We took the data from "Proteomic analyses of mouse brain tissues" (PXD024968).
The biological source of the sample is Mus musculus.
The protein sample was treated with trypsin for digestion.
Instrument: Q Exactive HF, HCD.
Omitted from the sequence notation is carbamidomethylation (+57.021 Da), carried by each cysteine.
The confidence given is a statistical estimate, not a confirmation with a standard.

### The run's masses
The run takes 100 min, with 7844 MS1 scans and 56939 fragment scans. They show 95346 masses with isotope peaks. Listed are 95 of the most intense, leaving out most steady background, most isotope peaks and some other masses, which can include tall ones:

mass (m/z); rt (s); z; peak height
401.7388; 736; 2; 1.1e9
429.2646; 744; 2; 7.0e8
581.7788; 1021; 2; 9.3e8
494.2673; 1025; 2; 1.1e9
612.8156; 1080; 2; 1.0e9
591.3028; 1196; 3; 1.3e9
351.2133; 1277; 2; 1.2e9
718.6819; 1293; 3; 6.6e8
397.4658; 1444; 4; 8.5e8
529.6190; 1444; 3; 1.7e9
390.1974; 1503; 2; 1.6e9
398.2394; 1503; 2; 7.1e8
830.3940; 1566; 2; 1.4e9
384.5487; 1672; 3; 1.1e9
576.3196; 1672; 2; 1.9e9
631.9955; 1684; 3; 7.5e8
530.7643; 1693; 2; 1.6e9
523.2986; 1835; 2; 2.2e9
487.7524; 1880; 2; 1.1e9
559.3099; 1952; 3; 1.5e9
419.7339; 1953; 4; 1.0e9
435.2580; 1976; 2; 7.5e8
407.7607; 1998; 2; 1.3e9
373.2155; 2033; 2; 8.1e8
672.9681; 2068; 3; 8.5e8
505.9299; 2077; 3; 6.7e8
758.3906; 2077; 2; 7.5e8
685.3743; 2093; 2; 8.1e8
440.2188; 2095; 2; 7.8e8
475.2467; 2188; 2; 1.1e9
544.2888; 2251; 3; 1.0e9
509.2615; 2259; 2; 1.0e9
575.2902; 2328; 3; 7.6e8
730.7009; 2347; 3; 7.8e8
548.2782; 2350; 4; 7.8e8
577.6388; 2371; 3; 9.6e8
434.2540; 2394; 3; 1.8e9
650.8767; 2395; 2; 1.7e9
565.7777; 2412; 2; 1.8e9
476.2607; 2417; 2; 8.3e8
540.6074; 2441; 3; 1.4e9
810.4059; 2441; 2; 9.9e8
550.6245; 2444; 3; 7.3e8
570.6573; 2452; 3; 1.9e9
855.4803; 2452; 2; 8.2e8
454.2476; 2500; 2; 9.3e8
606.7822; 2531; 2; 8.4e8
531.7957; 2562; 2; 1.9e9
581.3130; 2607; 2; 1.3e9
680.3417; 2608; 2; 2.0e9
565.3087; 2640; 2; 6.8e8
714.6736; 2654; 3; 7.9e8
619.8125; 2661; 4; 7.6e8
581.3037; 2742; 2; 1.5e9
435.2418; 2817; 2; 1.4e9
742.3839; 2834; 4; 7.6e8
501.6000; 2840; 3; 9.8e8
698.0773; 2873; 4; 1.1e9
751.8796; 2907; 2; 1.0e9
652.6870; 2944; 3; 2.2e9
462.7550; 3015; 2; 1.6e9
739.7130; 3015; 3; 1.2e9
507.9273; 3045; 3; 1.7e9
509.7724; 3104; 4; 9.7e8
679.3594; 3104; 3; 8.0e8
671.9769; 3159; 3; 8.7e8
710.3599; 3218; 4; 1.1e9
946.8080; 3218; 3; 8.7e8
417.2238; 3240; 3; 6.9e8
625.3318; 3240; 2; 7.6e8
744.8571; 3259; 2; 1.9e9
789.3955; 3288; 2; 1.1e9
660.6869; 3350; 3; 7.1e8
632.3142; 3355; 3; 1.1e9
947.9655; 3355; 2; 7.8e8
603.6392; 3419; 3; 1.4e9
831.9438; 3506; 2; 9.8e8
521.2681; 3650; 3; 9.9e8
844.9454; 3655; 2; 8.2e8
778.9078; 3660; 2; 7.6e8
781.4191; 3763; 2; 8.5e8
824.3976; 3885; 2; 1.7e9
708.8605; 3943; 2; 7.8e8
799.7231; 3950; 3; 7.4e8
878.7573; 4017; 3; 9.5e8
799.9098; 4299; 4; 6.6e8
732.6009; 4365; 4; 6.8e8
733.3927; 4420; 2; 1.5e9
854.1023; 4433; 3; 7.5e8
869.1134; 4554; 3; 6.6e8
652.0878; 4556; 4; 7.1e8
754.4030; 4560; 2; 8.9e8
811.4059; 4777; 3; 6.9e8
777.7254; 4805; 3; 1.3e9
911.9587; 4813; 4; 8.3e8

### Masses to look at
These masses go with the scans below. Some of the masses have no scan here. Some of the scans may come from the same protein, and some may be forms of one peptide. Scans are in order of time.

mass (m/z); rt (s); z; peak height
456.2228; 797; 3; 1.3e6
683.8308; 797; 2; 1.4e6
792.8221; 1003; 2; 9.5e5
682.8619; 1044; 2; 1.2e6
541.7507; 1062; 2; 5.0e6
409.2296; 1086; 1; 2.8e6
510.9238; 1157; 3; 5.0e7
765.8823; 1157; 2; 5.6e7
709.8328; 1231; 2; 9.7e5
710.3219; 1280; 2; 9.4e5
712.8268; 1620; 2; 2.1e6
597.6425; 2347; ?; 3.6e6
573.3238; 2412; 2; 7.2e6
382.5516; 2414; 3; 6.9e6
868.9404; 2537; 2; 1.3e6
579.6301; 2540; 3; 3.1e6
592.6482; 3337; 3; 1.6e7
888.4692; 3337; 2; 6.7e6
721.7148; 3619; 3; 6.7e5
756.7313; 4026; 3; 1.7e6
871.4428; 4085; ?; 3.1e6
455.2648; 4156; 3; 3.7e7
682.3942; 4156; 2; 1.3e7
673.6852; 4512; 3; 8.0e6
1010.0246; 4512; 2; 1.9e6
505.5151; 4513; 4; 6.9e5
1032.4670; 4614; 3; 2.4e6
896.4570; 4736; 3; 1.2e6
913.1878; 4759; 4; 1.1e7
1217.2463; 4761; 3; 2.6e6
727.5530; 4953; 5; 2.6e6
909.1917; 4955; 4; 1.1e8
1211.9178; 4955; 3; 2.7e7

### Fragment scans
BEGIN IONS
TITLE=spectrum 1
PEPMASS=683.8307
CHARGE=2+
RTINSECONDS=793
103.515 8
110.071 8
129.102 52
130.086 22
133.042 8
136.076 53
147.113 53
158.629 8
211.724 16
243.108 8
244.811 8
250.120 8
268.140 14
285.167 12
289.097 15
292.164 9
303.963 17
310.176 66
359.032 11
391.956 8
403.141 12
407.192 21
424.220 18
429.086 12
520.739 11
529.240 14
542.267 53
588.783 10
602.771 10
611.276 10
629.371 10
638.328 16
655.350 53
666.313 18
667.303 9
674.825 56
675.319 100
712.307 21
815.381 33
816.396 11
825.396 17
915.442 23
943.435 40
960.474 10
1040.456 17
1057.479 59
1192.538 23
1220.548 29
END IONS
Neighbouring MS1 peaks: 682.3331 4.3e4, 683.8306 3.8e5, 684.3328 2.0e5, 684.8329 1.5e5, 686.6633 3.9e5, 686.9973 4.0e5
Best match: QRQEICQNYK - high
Protein: Annexin A6 (Anxa6, P14824)
What each peak is:
129.102 y1-H2O
130.086 y1-NH3
133.042 immonium C(cam)
136.076 immonium Y
147.113 y1
243.108 internal QN
268.140 b2-NH3
285.167 b2
289.097 internal CQ
292.164 y2-H2O
310.176 y2
403.141 internal CQN
407.192 y3-NH3
424.220 y3
520.739 b8-NH3(2+)
529.240 b8(2+)
542.267 b4
638.328 b5-NH3
655.350 b5
674.825 precursor-H2O(2+)
675.319 precursor-NH3(2+)
712.307 y5
815.381 b6
825.396 y6
915.442 a7
943.435 b7
1040.456 b8-NH3
1057.479 b8
1220.548 b9

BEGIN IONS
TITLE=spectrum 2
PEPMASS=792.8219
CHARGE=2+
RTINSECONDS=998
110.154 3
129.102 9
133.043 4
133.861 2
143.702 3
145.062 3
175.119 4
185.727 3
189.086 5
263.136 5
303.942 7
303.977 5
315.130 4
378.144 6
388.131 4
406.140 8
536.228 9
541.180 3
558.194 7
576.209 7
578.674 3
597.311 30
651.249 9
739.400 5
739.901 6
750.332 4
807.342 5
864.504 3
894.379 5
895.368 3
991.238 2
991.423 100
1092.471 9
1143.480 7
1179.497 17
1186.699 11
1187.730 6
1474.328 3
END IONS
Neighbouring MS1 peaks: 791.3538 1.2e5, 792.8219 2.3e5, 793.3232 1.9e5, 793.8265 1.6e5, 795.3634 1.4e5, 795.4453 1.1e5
Best match: TSGCSTPSGVDCGSGR - high
Protein: PDZ and LIM domain protein 3 (Pdlim3, A0A1B0GSX6)
What each peak is:
133.043 immonium C(cam)
145.062 internal SG
175.119 y1
189.086 b2
378.144 a4
388.131 b4-H2O
406.140 b4
536.228 y5
576.209 b6-H2O
651.249 y6
750.332 y7
807.342 y8
894.379 y9
991.423 y10
1092.471 y11
1179.497 y12

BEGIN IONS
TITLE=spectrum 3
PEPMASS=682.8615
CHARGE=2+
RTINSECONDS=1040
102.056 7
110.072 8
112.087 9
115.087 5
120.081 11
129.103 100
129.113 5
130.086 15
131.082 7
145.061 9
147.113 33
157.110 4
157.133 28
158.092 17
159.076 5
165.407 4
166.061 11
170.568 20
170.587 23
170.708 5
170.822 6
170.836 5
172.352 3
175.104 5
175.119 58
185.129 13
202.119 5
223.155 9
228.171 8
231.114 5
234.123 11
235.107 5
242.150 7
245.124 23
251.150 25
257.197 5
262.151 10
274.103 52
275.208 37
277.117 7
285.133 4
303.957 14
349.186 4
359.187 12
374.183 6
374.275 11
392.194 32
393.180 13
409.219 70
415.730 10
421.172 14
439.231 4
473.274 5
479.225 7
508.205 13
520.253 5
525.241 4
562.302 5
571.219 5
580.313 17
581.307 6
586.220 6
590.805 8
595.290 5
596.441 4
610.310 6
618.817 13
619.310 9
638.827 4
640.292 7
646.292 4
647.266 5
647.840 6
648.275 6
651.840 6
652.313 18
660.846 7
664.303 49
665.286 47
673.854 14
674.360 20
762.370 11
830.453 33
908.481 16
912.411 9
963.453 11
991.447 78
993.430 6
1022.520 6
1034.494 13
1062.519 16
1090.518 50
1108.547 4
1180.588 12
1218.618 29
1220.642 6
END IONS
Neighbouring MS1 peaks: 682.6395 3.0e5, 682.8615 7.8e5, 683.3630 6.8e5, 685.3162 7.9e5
Best match: ALGTNPTNAEVKK plus a sodium ion in place of a proton (+21.982 Da), site not determined - fairly high
Protein: Myosin light chain 1/3, skeletal muscle isoform (Myl1, P05977)
What each peak is:
129.103 y1-H2O
130.086 y1-NH3
147.113 y1
157.133 a2
185.129 b2
242.150 b3
257.197 y2-H2O
275.208 y2
374.275 y3
439.231 b5-H2O
590.805 y11(2+)
638.827 y12-NH3(2+)
673.854 precursor-H2O(2+)
674.360 precursor-H2O(2+) isotope
908.481 y8
963.453 a10
991.447 b10
1022.520 y9
1062.519 a11
1090.518 b11
1180.588 y11
1218.618 b12

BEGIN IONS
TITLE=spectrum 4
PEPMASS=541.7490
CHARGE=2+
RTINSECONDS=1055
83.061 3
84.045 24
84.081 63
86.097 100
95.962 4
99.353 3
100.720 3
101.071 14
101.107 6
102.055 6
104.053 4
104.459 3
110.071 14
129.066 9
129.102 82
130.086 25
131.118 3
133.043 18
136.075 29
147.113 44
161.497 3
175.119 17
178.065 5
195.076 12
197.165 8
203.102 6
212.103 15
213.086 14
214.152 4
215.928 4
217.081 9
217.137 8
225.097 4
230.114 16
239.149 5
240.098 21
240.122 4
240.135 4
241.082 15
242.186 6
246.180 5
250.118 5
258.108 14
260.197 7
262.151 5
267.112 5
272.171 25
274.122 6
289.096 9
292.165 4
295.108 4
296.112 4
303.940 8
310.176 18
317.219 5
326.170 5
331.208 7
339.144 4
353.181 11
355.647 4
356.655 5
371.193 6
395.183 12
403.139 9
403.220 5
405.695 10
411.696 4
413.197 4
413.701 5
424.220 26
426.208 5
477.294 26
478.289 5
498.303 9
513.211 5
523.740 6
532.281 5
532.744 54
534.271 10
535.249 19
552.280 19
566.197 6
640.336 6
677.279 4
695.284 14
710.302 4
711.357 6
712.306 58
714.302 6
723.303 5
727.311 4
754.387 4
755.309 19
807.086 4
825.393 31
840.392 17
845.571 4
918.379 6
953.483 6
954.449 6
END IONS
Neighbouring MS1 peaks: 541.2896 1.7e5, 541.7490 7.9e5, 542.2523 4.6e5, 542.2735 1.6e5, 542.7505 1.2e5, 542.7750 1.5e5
Compared with scan 1, this peptide measures about 284.16 Da lighter. Shared peaks include scan 1's y1, y2, y3, y5 and y6. Shifted by that mass: scan 1's b4 to 258.108 (b2 here), b5 to 371.193 (b3 here).
Best match: QEICQNYK - high
Protein: Annexin A6 (Anxa6, P14824)
What each peak is:
84.045 immonium E-H2O
84.081 immonium K-NH3
86.097 immonium L/I
101.071 a1
101.107 immonium K
102.055 immonium E
129.102 y1-H2O
130.086 y1-NH3
133.043 immonium C(cam)
136.075 immonium Y
147.113 y1
230.114 a2
240.098 b2-H2O
241.082 b2-NH3
258.108 b2
274.122 internal IC
289.096 internal CQ
292.165 y2-H2O
310.176 y2
353.181 b3-H2O
356.655 y5(2+)
371.193 b3
403.139 internal CQN
413.197 y6(2+)
424.220 y3
513.211 b4-H2O
532.744 precursor-H2O(2+)
534.271 y4-H2O
535.249 y4-NH3
552.280 y4
695.284 y5-NH3
712.306 y5
755.309 b6-H2O
825.393 y6
918.379 b7-H2O
954.449 y7

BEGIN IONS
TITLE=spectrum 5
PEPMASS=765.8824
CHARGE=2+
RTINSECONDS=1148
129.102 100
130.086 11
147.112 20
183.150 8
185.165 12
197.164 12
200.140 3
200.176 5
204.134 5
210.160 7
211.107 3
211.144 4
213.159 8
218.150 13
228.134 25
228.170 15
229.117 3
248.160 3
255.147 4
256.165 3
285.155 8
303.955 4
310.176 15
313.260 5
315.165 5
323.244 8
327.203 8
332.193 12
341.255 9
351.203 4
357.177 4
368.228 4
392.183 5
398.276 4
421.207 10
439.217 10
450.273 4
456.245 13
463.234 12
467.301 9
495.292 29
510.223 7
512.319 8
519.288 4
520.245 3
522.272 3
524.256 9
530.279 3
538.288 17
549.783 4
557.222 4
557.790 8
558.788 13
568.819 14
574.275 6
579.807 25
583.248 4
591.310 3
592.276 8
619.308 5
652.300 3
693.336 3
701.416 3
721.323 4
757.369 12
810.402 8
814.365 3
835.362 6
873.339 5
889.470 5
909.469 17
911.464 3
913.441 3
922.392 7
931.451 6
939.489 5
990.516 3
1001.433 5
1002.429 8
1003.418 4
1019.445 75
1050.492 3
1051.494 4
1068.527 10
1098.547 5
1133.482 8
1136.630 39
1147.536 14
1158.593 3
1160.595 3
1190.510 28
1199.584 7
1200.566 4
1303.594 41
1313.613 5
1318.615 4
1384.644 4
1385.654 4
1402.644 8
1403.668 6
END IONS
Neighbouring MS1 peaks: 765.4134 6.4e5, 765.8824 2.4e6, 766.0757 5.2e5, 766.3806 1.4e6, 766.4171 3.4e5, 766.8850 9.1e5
Best match: KVLGNPSNEEMNAK - high
Protein: Myosin light chain 1/3, skeletal muscle isoform (Myl1, P05977)
What each peak is:
129.102 y1-H2O
130.086 y1-NH3
147.112 y1
185.165 internal VL-CO
200.140 y2-H2O
200.176 a2
210.160 b2-H2O
211.144 b2-NH3
213.159 internal VL
218.150 y2
228.170 b2
285.155 internal LGN
313.260 a3
315.165 y3-NH3
323.244 b3-H2O
332.193 y3
341.255 b3
398.276 b4
463.234 y4
495.292 b5-NH3
510.223 y9(2+)
512.319 b5
557.222 internal PSNEE
592.276 y5
652.300 y12(2+)
721.323 y6
757.369 precursor-NH3(2+)
835.362 y7
922.392 y8
939.489 b9
1001.433 y9-H2O
1019.445 y9
1068.527 b10
1133.482 y10
1190.510 y11
1303.594 y12
1313.613 b12
1384.644 b13
1385.654 b13 isotope

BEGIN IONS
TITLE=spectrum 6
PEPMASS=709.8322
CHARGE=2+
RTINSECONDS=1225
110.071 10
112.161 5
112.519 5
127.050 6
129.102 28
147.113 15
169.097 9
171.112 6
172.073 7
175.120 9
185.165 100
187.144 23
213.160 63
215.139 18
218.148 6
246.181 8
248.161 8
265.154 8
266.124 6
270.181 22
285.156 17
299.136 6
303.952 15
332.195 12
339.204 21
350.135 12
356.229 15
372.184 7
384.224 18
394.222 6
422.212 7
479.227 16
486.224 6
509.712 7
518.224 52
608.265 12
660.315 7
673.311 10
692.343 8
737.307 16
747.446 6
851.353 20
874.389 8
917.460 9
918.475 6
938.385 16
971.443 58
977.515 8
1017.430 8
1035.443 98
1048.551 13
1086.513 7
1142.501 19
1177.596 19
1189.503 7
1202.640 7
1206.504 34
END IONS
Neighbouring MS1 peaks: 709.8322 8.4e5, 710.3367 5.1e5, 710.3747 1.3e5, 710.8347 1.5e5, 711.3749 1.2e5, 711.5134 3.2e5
Compared with scan 5, this peptide measures about 112.10 Da lighter. Shared peaks include scan 5's y1, y2 and y3.
Best match: VLGNPSNEEM(ox)NAK - high
Protein: Myosin light chain 1/3, skeletal muscle isoform (Myl1, P05977)
What each peak is:
129.102 y1-H2O
147.113 y1
171.112 internal LG
172.073 internal GN
185.165 a2
213.160 b2
218.148 y2
270.181 b3
285.156 internal LGN
299.136 internal NPS
332.195 y3
356.229 a4
384.224 b4
479.227 y4
486.224 y9-CH4SO(2+)
509.712 y9-NH3(2+)
518.224 y9(2+)
608.265 y5
673.311 y6-CH4SO
737.307 y6
851.353 y7
874.389 y8-CH4SO
938.385 y8
971.443 y9-CH4SO
1017.430 y9-H2O
1035.443 y9
1142.501 y11-CH4SO
1206.504 y11

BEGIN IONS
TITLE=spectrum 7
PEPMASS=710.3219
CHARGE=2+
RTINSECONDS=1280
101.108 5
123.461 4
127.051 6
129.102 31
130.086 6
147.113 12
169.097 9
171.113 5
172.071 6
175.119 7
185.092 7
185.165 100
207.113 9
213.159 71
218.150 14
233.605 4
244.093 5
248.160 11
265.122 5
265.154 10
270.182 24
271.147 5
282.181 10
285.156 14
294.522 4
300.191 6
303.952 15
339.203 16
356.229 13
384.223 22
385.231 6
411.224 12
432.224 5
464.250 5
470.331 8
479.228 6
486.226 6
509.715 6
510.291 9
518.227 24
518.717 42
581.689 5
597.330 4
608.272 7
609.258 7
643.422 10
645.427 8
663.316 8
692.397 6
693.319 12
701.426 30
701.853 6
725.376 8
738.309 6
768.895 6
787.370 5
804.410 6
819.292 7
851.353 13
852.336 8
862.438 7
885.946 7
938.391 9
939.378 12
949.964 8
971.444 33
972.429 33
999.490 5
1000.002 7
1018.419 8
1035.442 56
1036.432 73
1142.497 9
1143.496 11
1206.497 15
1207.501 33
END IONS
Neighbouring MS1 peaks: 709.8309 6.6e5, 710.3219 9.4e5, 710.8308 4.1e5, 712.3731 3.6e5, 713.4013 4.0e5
Compared with scan 6, this peptide measures about 0.98 Da heavier. Shared peaks include that scan's b2, b3, b4, y1, y2, y4 and y5. Moved by the same mass, divided by the ion's charge: scan 6's y7 to 852.336, y8 to 939.378, y9 to 1036.432, y9(2+) to 518.717, y11 to 1207.501.
Best match: VLGNPSN(deam)EEM(ox)NAK - low; or VLGNPSNEEM(ox)N(deam)AK - very low
Protein: Myosin light chain 1/3, skeletal muscle isoform (Myl1, P05977), if the peptide is right
What each peak is (top candidate):
101.108 immonium K
129.102 y1-H2O
130.086 y1-NH3
147.113 y1
171.113 internal LG
172.071 internal GN
185.092 internal PS
185.165 a2
213.159 b2
218.150 y2
270.182 b3
285.156 internal LGN
356.229 a4
384.223 b4
464.250 b5-NH3
479.228 y4
509.715 y9-H2O(2+)
518.717 y9(2+)
608.272 y5
852.336 y7
939.378 y8
972.429 y9-CH4SO
1018.419 y9-H2O
1036.432 y9
1143.496 y11-CH4SO
1207.501 y11

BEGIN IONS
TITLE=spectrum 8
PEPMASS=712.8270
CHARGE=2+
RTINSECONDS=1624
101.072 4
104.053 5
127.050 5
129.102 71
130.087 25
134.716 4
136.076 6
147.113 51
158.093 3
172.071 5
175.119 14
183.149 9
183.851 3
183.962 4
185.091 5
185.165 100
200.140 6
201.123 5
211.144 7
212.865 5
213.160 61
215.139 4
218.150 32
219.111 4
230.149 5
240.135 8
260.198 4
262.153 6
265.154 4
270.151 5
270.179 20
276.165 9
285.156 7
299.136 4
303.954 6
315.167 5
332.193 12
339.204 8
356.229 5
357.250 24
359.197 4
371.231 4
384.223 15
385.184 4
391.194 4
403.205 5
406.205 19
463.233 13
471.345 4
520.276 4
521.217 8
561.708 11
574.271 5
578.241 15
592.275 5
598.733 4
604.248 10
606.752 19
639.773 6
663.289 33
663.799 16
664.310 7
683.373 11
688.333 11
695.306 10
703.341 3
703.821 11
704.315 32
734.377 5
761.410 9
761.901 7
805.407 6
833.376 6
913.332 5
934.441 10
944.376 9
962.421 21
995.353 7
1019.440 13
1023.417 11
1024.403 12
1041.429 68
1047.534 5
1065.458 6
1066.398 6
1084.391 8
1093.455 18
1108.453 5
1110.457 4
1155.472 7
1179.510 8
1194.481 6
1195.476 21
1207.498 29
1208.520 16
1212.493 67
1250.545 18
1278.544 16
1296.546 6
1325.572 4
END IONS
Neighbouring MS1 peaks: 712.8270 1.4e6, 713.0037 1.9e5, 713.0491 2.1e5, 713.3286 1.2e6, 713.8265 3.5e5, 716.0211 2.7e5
Compared with scan 6, the neutral mass is about 5.99 Da heavier. Recurring here: scan 6's b2, b3, b4, y1, y2 and y3. Moved by the same mass, divided by the ion's charge: that scan's y8 to 944.376, y9 to 1041.429, y9(2+) to 521.217, y11 to 1212.493.
Best match: VLGNPSNEEMNAK, carrying a sodium ion in place of a proton (+21.982 Da) at an undetermined site - fairly high
Protein: Myosin light chain 1/3, skeletal muscle isoform (Myl1, P05977)
What each peak is:
104.053 immonium M
129.102 y1-H2O
130.087 y1-NH3
147.113 y1
172.071 internal GN
185.091 internal PS
185.165 a2
200.140 y2-H2O
201.123 y2-NH3
213.160 b2
218.150 y2
270.179 b3
285.156 internal LGN
299.136 internal NPS
315.167 y3-NH3
332.193 y3
356.229 a4
384.223 b4
463.233 y4
521.217 y9(2+)
574.271 y5-H2O
578.241 y10(2+)
592.275 y5
606.752 y11(2+)
663.289 y12(2+)
703.821 precursor-H2O(2+)
704.315 precursor-NH3(2+)
833.376 b8
944.376 y8
962.421 b9
1023.417 y9-H2O
1024.403 y9-NH3
1041.429 y9
1065.458 a10
1093.455 b10
1155.472 y10
1179.510 a11
1194.481 y11-H2O
1195.476 y11-NH3
1207.498 b11
1212.493 y11
1250.545 a12
1278.544 b12
1325.572 y12

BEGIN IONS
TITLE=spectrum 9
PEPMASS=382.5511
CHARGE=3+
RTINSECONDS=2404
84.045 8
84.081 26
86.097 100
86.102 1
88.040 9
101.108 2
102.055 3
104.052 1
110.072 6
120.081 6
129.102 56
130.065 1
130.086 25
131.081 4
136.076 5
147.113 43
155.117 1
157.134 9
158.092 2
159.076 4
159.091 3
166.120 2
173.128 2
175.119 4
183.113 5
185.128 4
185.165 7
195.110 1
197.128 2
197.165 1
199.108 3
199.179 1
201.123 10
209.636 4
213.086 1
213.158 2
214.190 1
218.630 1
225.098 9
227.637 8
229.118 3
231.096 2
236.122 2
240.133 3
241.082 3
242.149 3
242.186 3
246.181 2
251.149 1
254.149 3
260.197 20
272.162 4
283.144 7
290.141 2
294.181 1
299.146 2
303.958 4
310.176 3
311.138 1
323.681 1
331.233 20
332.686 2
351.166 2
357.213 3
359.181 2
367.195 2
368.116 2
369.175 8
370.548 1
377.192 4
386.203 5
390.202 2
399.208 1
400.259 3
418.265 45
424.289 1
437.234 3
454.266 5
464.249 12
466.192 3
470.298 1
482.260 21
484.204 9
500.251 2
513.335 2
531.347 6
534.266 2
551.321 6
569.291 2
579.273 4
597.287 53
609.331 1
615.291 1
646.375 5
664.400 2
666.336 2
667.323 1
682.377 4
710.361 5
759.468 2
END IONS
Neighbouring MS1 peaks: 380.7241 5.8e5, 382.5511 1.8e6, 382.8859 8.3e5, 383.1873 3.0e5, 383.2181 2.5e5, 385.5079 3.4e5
Best match: EEKIDLSAIK - high
Protein: Myosin light chain 1/3, skeletal muscle isoform (Myl1, P05977)
What each peak is:
84.045 immonium E-H2O
84.081 immonium K-NH3
86.097 immonium L/I
88.040 immonium D
101.108 immonium K
102.055 a1
129.102 y1-H2O
130.086 y1-NH3
131.081 internal SA-CO
147.113 y1
157.134 internal AI-CO
159.076 internal SA
166.120 y3(2+)
185.128 internal AI
201.123 y4-NH3(2+)
209.636 y4(2+)
229.118 internal ID
231.096 a2
241.082 b2-H2O
242.186 y2-H2O
254.149 internal LSA-H2O
260.197 y2
272.162 internal LSA
299.146 b5-H2O(2+)
331.233 y3
357.213 internal KID
369.175 b3-H2O
399.208 b7-H2O(2+)
400.259 y4-H2O
418.265 y4
470.298 internal KIDL
482.260 b4-H2O
513.335 y5-H2O
531.347 y5
597.287 b5-H2O
615.291 b5
646.375 y6

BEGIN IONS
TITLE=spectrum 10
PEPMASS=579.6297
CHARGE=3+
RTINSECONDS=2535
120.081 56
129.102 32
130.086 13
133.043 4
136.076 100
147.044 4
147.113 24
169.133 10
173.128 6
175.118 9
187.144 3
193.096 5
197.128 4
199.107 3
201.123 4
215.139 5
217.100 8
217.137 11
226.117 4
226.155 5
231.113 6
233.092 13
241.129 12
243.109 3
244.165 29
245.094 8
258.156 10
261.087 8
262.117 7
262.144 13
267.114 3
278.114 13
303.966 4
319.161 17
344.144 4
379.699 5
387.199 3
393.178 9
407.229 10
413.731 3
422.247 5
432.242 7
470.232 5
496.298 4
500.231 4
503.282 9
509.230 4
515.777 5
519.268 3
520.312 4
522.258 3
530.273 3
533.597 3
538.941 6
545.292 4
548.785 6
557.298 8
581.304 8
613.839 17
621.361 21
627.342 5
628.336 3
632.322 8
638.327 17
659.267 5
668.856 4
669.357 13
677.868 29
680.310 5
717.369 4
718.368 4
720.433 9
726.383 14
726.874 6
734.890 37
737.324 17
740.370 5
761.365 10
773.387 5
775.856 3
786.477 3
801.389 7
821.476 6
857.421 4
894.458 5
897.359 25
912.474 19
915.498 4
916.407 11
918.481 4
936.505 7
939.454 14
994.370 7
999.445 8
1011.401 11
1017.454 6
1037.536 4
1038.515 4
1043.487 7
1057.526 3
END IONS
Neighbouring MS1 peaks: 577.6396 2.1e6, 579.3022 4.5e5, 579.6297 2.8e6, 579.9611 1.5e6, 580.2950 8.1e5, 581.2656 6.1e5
Best match: TRPPEGYDTVTLYPK - fairly high
Protein: PDZ and LIM domain protein 3 (Pdlim3, A0A1B0GSX6)
What each peak is:
129.102 y1-H2O
130.086 y1-NH3
136.076 immonium Y
147.113 y1
226.155 y2-H2O
241.129 b2-NH3
244.165 y2
258.156 b2
407.229 y3
500.231 b9-H2O(2+)
503.282 y4-NH3
509.230 b9(2+)
520.312 y4
581.304 b5
621.361 y5
638.327 b6
659.267 internal PPEGYD
720.433 y6
740.370 y13(2+)
801.389 b7
821.476 y7
916.407 b8
936.505 y8
999.445 b9-H2O
1017.454 b9
Further peaks fit a co-eluting peptide: FNCGTWMDK/2 at m/z 579.74, with b2 262.117, y3 393.178, y5 680.310, y6 737.324, y7 897.359, y8 1011.401

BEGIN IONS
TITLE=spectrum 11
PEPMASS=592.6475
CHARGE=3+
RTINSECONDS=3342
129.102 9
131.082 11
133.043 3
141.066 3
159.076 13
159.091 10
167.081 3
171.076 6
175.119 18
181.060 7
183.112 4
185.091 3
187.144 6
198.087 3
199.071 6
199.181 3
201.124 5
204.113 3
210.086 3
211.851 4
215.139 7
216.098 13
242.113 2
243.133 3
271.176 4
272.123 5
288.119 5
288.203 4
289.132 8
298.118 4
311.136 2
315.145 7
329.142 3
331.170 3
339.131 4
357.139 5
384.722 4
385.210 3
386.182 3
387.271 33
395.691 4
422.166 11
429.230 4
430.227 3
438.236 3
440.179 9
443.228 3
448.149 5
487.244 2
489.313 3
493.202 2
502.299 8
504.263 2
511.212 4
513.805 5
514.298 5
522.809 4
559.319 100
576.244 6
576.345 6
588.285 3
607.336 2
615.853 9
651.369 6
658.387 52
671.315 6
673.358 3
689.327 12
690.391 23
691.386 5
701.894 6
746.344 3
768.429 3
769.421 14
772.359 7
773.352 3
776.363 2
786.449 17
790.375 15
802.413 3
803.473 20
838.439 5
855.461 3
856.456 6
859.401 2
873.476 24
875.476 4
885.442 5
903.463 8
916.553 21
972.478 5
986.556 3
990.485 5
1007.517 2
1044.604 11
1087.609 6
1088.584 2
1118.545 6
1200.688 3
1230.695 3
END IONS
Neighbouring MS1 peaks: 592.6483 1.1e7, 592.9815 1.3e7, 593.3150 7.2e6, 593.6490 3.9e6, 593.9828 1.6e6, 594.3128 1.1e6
Best match: TGECKITLSQVGDVLR - high
Protein: Myosin light chain 1/3, skeletal muscle isoform (Myl1, P05977)
What each peak is:
131.082 a2
133.043 immonium C(cam)
141.066 b2-H2O
159.076 b2
175.119 y1
183.112 internal LS-H2O
187.144 internal IT-CO
198.087 internal SQ-H2O
201.124 internal LS
215.139 internal IT
216.098 internal SQ
271.176 y2-NH3
272.123 internal VGD
288.119 b3
288.203 y2
289.132 internal CK
384.722 y7-H2O(2+)
385.210 y7-NH3(2+)
387.271 y3
395.691 b7(2+)
430.227 internal TLSQ
443.228 b8-H2O(2+)
448.149 b4
502.299 y4
559.319 y5
576.244 b5
658.387 y6
671.315 b6-H2O
689.327 b6
768.429 y7-H2O
769.421 y7-NH3
772.359 b7-H2O
773.352 b7-NH3
786.449 y7
790.375 b7
855.461 y8-H2O
856.456 y8-NH3
873.476 y8
885.442 b8-H2O
903.463 b8
972.478 b9-H2O
986.556 y9
990.485 b9
1087.609 y10
1118.545 b10
1200.688 y11

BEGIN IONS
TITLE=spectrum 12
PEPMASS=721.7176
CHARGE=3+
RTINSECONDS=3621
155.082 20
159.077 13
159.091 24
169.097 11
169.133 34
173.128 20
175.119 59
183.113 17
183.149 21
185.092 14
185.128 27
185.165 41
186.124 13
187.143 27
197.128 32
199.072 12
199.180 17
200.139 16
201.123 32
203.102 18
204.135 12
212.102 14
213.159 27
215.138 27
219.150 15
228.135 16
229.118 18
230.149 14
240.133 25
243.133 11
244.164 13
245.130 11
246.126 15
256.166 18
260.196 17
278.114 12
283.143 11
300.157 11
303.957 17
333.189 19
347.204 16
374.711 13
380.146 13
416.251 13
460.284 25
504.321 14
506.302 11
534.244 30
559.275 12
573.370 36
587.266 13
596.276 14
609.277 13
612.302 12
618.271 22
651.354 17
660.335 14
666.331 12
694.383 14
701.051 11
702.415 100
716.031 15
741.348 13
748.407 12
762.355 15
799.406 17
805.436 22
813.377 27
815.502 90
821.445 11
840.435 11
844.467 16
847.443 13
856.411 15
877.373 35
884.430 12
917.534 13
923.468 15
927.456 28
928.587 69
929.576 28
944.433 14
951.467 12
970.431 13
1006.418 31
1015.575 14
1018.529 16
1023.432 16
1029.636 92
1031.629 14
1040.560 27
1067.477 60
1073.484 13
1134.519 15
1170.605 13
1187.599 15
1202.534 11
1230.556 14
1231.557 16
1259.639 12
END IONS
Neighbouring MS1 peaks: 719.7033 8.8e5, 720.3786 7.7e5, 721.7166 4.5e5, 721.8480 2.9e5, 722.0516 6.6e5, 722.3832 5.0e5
Best match: KAM(ox)EGAGTDEKTLIEILATR - high
Protein: Annexin A6 (Anxa6, P14824)
What each peak is:
175.119 y1
183.113 b2-NH3
200.139 b2
347.204 y3
460.284 y4
573.370 y5
609.277 b12-H2O(2+)
618.271 b12(2+)
702.415 y6
716.031 precursor-NH3(3+)
762.355 b8
813.377 b9-CH4SO
815.502 y7
844.467 y16(2+)
877.373 b9
928.587 y8
1006.418 b10
1029.636 y9
1134.519 b11

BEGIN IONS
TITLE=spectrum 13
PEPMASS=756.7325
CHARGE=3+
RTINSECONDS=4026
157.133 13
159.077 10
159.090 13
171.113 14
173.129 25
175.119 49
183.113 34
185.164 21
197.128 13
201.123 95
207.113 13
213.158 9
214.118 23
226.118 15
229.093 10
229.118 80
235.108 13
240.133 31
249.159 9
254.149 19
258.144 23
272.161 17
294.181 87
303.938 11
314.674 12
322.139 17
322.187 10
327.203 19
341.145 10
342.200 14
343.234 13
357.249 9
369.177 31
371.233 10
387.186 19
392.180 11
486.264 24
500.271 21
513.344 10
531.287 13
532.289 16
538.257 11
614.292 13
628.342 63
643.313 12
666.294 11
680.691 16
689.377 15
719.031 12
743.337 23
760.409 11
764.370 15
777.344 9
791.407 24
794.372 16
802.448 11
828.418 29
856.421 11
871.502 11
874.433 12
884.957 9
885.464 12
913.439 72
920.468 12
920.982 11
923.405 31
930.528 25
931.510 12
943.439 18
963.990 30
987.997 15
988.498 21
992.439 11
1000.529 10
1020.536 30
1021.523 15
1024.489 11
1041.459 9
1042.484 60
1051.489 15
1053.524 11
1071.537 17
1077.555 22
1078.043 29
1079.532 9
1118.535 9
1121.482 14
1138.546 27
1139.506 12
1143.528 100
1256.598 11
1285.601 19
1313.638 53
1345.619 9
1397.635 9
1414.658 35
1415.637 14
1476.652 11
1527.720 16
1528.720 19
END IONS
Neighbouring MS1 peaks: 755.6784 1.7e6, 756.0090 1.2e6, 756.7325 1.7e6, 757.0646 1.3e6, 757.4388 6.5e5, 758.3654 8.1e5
Best match: IDLSAIKIEFSKEQQEDFK - high
Protein: Myosin light chain 1/3, skeletal muscle isoform (Myl1, P05977)
What each peak is:
201.123 a2
229.118 b2
254.149 internal LSA-H2O
272.161 internal LSA
294.181 y2
342.200 b3
371.233 b7(2+)
387.186 internal DLSA
392.180 y3-NH3
500.271 b5
538.257 y4
643.313 y10(2+)
680.691 y17(3+)
719.031 y18(3+)
764.370 y12(2+)
777.344 y6-NH3
794.372 y6
828.418 y13(2+)
884.957 y14(2+)
885.464 y14(2+) isotope
920.468 y15(2+)
923.405 y7
963.990 y16(2+)
987.997 b17(2+)
988.498 b17(2+) isotope
1020.536 y17(2+)
1051.489 y8
1078.043 y18(2+)
1138.546 y9
1285.601 y10
1397.635 y11-NH3
1414.658 y11
1527.720 y12
1528.720 y12 isotope
Further peaks fit a co-eluting peptide: VTGLTEGLEYEFR/2 at m/z 757.38, with y1 175.119, b3 258.144, y2 322.187, y4 614.292, y5 743.337, y6 856.421, y7 913.439, y8 1042.484, y9 1143.528, y11 1313.638

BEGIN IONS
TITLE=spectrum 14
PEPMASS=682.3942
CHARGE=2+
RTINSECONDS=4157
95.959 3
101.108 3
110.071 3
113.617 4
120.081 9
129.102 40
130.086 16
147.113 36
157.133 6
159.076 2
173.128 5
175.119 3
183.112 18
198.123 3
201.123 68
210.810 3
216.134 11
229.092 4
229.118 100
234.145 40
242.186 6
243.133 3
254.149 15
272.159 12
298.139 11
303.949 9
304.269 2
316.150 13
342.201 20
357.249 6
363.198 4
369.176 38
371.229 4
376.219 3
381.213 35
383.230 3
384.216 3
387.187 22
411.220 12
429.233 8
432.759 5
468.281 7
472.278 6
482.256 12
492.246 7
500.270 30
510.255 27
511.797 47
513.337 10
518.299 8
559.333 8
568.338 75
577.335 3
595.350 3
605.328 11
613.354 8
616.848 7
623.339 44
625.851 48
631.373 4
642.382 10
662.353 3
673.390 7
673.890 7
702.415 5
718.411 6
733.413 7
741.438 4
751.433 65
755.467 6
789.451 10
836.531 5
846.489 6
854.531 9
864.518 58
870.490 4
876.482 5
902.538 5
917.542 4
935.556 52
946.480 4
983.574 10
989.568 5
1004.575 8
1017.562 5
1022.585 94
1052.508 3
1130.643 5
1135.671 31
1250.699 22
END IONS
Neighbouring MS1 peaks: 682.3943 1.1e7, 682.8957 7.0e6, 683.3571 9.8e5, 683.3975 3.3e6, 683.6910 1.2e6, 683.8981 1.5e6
Against scan 13, this peptide measures about 904.40 Da lighter. The peaks in common include that scan's b2, b3, b5 and b7(2+). Moved by the same mass, divided by the ion's charge: that scan's y9 to 234.145 (y2 here), y11 to 510.255 (y4 here), y13(2+) to 376.219 (y6(2+) here), y14(2+) to 432.759 (y7(2+) here), y16(2+) to 511.797 (y9(2+) here).
Best match: IDLSAIKIEFSK - high
Protein: Myosin light chain 1/3, skeletal muscle isoform (Myl1, P05977)
What each peak is:
101.108 immonium K
120.081 immonium F
129.102 y1-H2O
130.086 y1-NH3
147.113 y1
159.076 internal SA
201.123 a2
216.134 y2-H2O
229.118 b2
234.145 y2
242.186 internal IK
243.133 internal IE
254.149 internal LSA-H2O
272.159 internal LSA
298.139 internal DLS-H2O
316.150 internal DLS
342.201 b3
363.198 y3-H2O
371.229 b7(2+)
376.219 y6(2+)
381.213 y3
387.187 internal DLSA
411.220 b4-H2O
429.233 b4
432.759 y7(2+)
468.281 y8(2+)
472.278 a5
482.256 b5-H2O
492.246 y4-H2O
500.270 b5
510.255 y4
511.797 y9(2+)
518.299 internal KIEF
559.333 y10-H2O(2+)
568.338 y10(2+)
595.350 b6-H2O
605.328 y5-H2O
613.354 b6
616.848 y11-H2O(2+)
623.339 y5
625.851 y11(2+)
673.390 precursor-H2O(2+)
673.890 precursor-H2O(2+) isotope
751.433 y6
854.531 b8
864.518 y7
917.542 y8-H2O
935.556 y8
983.574 b9
1004.575 y9-H2O
1022.585 y9
1130.643 b10
1135.671 y10
1250.699 y11

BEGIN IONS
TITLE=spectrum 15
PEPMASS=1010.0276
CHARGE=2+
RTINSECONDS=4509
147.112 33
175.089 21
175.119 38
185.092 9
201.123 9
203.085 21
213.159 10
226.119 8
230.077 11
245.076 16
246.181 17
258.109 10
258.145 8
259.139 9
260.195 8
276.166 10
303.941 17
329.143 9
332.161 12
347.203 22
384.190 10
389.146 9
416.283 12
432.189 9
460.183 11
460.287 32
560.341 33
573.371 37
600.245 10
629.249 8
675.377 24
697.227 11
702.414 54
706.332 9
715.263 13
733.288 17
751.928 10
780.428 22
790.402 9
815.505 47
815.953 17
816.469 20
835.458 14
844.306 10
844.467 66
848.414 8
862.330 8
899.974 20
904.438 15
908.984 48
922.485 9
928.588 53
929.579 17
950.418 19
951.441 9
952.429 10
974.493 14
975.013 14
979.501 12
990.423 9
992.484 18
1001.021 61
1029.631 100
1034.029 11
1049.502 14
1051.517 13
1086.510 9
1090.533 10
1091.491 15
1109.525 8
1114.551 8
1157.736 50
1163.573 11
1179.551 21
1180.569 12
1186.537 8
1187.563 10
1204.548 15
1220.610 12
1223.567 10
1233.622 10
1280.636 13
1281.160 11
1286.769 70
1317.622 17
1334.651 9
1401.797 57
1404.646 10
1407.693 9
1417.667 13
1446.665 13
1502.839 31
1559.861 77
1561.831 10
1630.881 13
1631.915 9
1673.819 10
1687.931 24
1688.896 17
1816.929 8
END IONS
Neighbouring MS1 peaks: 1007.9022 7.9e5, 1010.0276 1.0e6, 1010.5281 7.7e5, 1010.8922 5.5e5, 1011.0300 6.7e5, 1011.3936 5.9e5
Compared with scan 12, the neutral mass is about 144.09 Da lighter. Shared peaks include scan 12's y3, y4, y5, y6, y7, y8, y9 and y16(2+). Shifted by that mass: scan 12's b9 to 733.288 (b8 here), b10 to 862.330 (b9 here), b11 to 990.423 (b10 here).
Best match: AMEGAGTDEKTLIEILATR - high
Protein: Annexin A6 (Anxa6, P14824)
What each peak is:
175.089 a2
175.119 y1
203.085 b2
245.076 internal DE
258.109 internal EGA
258.145 internal EK
259.139 y2-NH3
276.166 y2
347.203 y3
389.146 b4
432.189 a5
460.183 b5
460.287 y4
573.371 y5
600.245 b7-H2O
702.414 y6
715.263 b8-H2O
733.288 b8
751.928 y13(2+)
780.428 y14(2+)
815.505 y7
815.953 y15(2+)
835.458 y16-H2O(2+)
844.306 b9-H2O
844.467 y16(2+)
862.330 b9
899.974 y17-H2O(2+)
908.984 y17(2+)
928.588 y8
974.493 y18(2+)
990.423 b10
1001.021 precursor-H2O(2+)
1029.631 y9
1157.736 y10
1186.537 b12-H2O
1204.548 b12
1286.769 y11
1317.622 b13
1401.797 y12
1446.665 b14
1502.839 y13
1559.861 y14
1630.881 y15
1687.931 y16
1816.929 y17

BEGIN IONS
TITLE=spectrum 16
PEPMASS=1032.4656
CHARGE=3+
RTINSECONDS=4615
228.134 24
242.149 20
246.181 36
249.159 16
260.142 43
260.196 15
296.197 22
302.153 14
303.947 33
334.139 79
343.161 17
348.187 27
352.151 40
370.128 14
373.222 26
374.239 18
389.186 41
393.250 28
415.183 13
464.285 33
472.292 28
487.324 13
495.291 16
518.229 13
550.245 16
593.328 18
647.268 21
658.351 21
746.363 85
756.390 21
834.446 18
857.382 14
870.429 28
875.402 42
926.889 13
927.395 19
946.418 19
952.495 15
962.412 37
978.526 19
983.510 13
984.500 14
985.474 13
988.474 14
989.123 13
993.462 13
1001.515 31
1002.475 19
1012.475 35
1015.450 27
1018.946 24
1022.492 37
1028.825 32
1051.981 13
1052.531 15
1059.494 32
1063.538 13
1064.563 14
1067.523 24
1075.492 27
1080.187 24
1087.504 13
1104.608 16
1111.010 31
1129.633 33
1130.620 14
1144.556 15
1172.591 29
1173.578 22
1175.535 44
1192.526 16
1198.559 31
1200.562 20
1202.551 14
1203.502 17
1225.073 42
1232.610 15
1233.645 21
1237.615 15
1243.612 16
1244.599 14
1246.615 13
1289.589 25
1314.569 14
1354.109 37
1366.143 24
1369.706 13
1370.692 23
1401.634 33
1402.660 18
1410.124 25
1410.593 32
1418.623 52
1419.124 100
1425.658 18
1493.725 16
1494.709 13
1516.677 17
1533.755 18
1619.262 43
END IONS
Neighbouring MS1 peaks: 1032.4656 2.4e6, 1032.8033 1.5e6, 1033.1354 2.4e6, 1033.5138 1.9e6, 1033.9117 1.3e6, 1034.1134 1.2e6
Best match: MKEEEVEALLAGQEDSNGCINYEAFVK, carrying a sodium ion in place of a proton (+21.982 Da) at an undetermined site - fairly high
Protein: Myosin light chain 1/3, skeletal muscle isoform (Myl1, P05977)
What each peak is:
242.149 internal LAG
246.181 y2
260.142 b2
389.186 b3
393.250 y3
464.285 y4
518.229 b4
593.328 y5
647.268 b5
756.390 y6
857.382 b7-H2O
870.429 y7
926.889 y16(2+)
927.395 y16(2+) isotope
946.418 b8
962.412 y17(2+)
983.510 y8
1018.946 y18(2+)
1059.494 b9
1075.492 y19(2+)
1111.010 y20(2+)
1172.591 b10
1175.535 y21(2+)
1200.562 y10
1225.073 y22(2+)
1243.612 b11
1289.589 y23(2+)
1354.109 y24(2+)
1401.634 y12
1410.124 y25-NH3(2+)
1418.623 y25(2+)
1419.124 y25(2+) isotope
1516.677 y13

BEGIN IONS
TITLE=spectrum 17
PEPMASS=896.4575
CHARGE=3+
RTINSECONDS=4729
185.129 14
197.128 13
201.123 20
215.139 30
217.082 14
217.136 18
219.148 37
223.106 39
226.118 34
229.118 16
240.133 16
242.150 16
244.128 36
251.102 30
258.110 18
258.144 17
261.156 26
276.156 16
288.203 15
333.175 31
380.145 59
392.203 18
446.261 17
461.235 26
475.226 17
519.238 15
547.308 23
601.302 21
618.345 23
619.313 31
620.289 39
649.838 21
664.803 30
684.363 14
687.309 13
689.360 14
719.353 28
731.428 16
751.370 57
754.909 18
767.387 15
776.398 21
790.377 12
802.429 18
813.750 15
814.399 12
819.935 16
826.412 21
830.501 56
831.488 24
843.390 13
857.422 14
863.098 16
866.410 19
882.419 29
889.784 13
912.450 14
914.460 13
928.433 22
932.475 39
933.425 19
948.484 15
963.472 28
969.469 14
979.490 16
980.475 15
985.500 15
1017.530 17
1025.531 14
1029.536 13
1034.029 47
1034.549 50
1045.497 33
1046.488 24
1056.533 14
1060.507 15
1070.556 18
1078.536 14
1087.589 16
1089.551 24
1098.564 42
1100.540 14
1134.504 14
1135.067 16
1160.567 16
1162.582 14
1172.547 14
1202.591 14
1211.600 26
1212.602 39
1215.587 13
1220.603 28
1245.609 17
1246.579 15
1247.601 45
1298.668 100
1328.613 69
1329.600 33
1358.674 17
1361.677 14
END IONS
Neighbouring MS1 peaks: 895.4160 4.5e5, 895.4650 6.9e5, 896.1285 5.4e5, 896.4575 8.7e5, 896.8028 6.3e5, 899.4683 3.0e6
Best match: VFDKEGNGTVM(ox)GAELRHVLATLGEK - fairly high
Protein: Myosin light chain 1/3, skeletal muscle isoform (Myl1, P05977)
What each peak is:
219.148 a2
258.144 y2-H2O
276.156 y2
333.175 y3
446.261 y4
547.308 y5
601.302 b5-H2O
618.345 y6
619.313 b5
731.428 y7
790.377 b7
830.501 y8
1212.602 y23-NH3(2+)

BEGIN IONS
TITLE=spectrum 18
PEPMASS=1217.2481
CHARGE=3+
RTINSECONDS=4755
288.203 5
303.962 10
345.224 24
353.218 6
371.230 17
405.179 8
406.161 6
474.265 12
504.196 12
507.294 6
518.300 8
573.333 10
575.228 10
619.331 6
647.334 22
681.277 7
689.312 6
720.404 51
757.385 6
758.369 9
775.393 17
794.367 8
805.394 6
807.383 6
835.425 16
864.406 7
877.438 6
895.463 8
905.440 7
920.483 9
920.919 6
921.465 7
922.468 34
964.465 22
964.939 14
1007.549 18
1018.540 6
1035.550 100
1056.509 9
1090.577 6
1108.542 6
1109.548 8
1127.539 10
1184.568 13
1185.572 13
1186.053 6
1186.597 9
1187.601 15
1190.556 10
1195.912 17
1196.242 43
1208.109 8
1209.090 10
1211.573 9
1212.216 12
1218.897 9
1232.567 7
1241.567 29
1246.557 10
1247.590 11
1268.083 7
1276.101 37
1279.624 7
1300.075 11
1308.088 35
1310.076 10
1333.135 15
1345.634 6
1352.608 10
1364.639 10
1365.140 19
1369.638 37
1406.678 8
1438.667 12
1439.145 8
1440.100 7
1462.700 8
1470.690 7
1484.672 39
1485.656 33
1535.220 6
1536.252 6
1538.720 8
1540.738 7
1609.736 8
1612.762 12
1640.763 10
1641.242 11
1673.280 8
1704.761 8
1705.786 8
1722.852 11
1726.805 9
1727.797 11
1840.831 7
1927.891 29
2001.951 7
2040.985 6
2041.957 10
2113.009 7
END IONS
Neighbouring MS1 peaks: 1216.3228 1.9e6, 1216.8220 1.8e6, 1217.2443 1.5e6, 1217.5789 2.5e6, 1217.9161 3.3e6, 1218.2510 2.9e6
Best match: KIEFEQFLPM(ox)MQAISNNKDQGGYEDFVEGLR - fairly high
Protein: Myosin light chain 1/3, skeletal muscle isoform (Myl1, P05977)
What each peak is:
288.203 y2
345.224 y3
353.218 b3-H2O
371.230 b3
405.179 internal FEQ
406.161 internal EFE
474.265 y4
504.196 internal PM(ox)MQ
518.300 b4
573.333 y5
575.228 internal PM(ox)MQA
647.334 b5
720.404 y6
757.385 b6-H2O
758.369 b6-NH3
775.393 b6
805.394 b13(2+)
835.425 y7
905.440 b15(2+)
920.919 y16(2+)
922.468 b7
964.465 y8
1007.549 a8
1018.540 b8-NH3
1035.550 b8
1056.509 y19(2+)
1109.548 y9-H2O
1127.539 y9
1184.568 y10
1185.572 y10 isotope
1186.053 y21(2+)
1195.912 precursor-CH4SO(3+)
1196.242 precursor-CH4SO(3+) isotope
1211.573 precursor-NH3(3+)
1241.567 y11
1276.101 y23-CH4SO(2+)
1279.624 b10
1308.088 y23(2+)
1352.608 y12-NH3
1364.639 y24(2+)
1365.140 y24(2+) isotope
1369.638 y12
1484.672 y13
1538.720 b12
1612.762 y14
1673.280 b29-NH3(2+)
1704.761 y29(2+)
1722.852 b14
1726.805 y15
1727.797 y15 isotope
1840.831 y16
1927.891 y17
2040.985 y18

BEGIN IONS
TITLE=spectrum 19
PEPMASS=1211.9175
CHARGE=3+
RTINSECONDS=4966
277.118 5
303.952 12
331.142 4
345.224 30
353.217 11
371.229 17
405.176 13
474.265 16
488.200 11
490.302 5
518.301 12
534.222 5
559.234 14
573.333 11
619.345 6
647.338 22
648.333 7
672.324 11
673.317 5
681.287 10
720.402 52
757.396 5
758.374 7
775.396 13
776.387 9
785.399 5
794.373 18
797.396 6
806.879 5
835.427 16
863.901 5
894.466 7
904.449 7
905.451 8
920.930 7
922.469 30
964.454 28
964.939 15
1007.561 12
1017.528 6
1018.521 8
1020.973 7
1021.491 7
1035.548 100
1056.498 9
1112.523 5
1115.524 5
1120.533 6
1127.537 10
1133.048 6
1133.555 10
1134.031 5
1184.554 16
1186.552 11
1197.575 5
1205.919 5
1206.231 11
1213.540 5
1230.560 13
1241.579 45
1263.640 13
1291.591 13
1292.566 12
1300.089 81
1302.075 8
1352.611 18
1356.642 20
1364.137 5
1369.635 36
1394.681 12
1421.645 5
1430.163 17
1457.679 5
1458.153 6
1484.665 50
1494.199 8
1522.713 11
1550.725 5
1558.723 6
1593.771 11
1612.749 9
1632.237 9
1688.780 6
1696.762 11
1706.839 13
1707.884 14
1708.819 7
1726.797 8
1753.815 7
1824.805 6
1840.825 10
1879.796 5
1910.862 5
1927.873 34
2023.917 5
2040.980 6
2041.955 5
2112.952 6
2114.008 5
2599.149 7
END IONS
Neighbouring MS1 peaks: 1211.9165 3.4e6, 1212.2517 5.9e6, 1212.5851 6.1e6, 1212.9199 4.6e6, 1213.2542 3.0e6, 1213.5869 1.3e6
Against scan 18, the neutral mass is about 15.99 Da lighter. The peaks in common include that scan's y13, y14, y15, y16, y16(2+), y17, y18 and y19(2+). Moved by the same mass, divided by the ion's charge: that scan's b10 to 1263.640, b12 to 1522.713, b13(2+) to 797.396, b14 to 1706.839, y23(2+) to 1300.089.
Best match: KIEFEQFLPMMQAISNNKDQGGYEDFVEGLR - high
Protein: Myosin light chain 1/3, skeletal muscle isoform (Myl1, P05977)
What each peak is:
277.118 internal EF
331.142 internal MQA
345.224 y3
353.217 b3-H2O
371.229 b3
405.176 internal FEQ
474.265 y4
488.200 internal PMMQ
490.302 a4
518.301 b4
559.234 internal PMMQA
573.333 y5
619.345 a5
647.338 b5
720.402 y6
757.396 b6-H2O
758.374 b6-NH3
775.396 b6
797.396 b13(2+)
806.879 y14(2+)
835.427 y7
863.901 y15(2+)
894.466 a7
904.449 b7-H2O
905.451 b7-NH3
920.930 y16(2+)
922.469 b7
964.454 y17(2+)
1017.528 b8-H2O
1018.521 b8-NH3
1020.973 y18(2+)
1035.548 b8
1056.498 y19(2+)
1120.533 y20(2+)
1127.537 y9
1133.048 b19(2+)
1133.555 b19(2+) isotope
1184.554 y10
1205.919 precursor-H2O(3+)
1206.231 precursor-NH3(3+)
1241.579 y11
1263.640 b10
1291.591 y23-NH3(2+)
1300.089 y23(2+)
1352.611 y12-NH3
1356.642 y24(2+)
1369.635 y12
1394.681 b11
1421.645 y25-NH3(2+)
1430.163 y25(2+)
1457.679 b25(2+)
1484.665 y13
1494.199 y26(2+)
1522.713 b12
1558.723 y27(2+)
1593.771 b13
1612.749 y14
1632.237 y28(2+)
1696.762 y29(2+)
1706.839 b14
1726.797 y15
1840.825 y16
1910.862 y17-NH3
1927.873 y17
2023.917 y18-NH3
2040.980 y18
2599.149 y23

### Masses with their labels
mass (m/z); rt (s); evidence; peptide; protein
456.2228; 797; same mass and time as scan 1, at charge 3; QRQEICQNYK; Anxa6
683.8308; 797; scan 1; QRQEICQNYK; Anxa6
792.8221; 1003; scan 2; TSGCSTPSGVDCGSGR; Pdlim3
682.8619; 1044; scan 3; ALGTNPTNAEVKK with a sodium ion in place of a proton (+21.982 Da); the site is not settled; Myl1
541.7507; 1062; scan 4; QEICQNYK; Anxa6
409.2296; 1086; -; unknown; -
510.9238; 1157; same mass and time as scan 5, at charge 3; KVLGNPSNEEMNAK; Myl1
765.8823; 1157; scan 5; KVLGNPSNEEMNAK; Myl1
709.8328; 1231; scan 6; VLGNPSNEEM(ox)NAK; Myl1
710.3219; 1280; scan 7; VLGNPSN(deam)EEM(ox)NAK (uncertain); Myl1, if the peptide is right
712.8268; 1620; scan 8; VLGNPSNEEMNAK with a sodium ion in place of a proton (+21.982 Da) (unlocalised); Myl1
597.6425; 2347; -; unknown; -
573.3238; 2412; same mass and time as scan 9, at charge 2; EEKIDLSAIK; Myl1
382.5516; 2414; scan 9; EEKIDLSAIK; Myl1
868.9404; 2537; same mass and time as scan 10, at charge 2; TRPPEGYDTVTLYPK; Pdlim3
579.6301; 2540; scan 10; TRPPEGYDTVTLYPK; Pdlim3
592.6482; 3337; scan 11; TGECKITLSQVGDVLR; Myl1
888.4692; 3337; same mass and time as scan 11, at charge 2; TGECKITLSQVGDVLR; Myl1
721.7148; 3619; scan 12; KAM(ox)EGAGTDEKTLIEILATR; Anxa6
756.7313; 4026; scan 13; IDLSAIKIEFSKEQQEDFK; Myl1
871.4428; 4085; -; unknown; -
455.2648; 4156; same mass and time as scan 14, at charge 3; IDLSAIKIEFSK; Myl1
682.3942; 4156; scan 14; IDLSAIKIEFSK; Myl1
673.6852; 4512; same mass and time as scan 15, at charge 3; AMEGAGTDEKTLIEILATR; Anxa6
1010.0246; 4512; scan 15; AMEGAGTDEKTLIEILATR; Anxa6
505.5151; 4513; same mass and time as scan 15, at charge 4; AMEGAGTDEKTLIEILATR; Anxa6
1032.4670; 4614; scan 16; MKEEEVEALLAGQEDSNGCINYEAFVK plus a sodium ion in place of a proton (+21.982 Da), site not determined; Myl1
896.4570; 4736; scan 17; VFDKEGNGTVM(ox)GAELRHVLATLGEK; Myl1
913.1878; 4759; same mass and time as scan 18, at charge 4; KIEFEQFLPM(ox)MQAISNNKDQGGYEDFVEGLR; Myl1
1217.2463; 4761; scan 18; KIEFEQFLPM(ox)MQAISNNKDQGGYEDFVEGLR; Myl1
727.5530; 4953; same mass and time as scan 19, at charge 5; KIEFEQFLPMMQAISNNKDQGGYEDFVEGLR; Myl1
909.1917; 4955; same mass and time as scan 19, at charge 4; KIEFEQFLPMMQAISNNKDQGGYEDFVEGLR; Myl1
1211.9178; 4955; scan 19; KIEFEQFLPMMQAISNNKDQGGYEDFVEGLR; Myl1

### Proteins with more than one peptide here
- Scans 1, 4, 12 and 15: 4 peptides of Annexin A6 (Anxa6, P14824). These scans cover residues 54-63 and 446-465 of its 673 residues.
- Scans 2 and 10: 2 peptides of PDZ and LIM domain protein 3 (Pdlim3, A0A1B0GSX6). These scans cover residues 132-147 and 349-363 of its 364 residues.
- Scans 3, 5, 6, 8, 9, 11, 13, 14, 16, 17, 18 and 19: 10 peptides of Myosin light chain 1/3, skeletal muscle isoform (Myl1, P05977). These scans cover residues 29-50 and 59-183 of its 188 residues. Scan 7 may belong here too.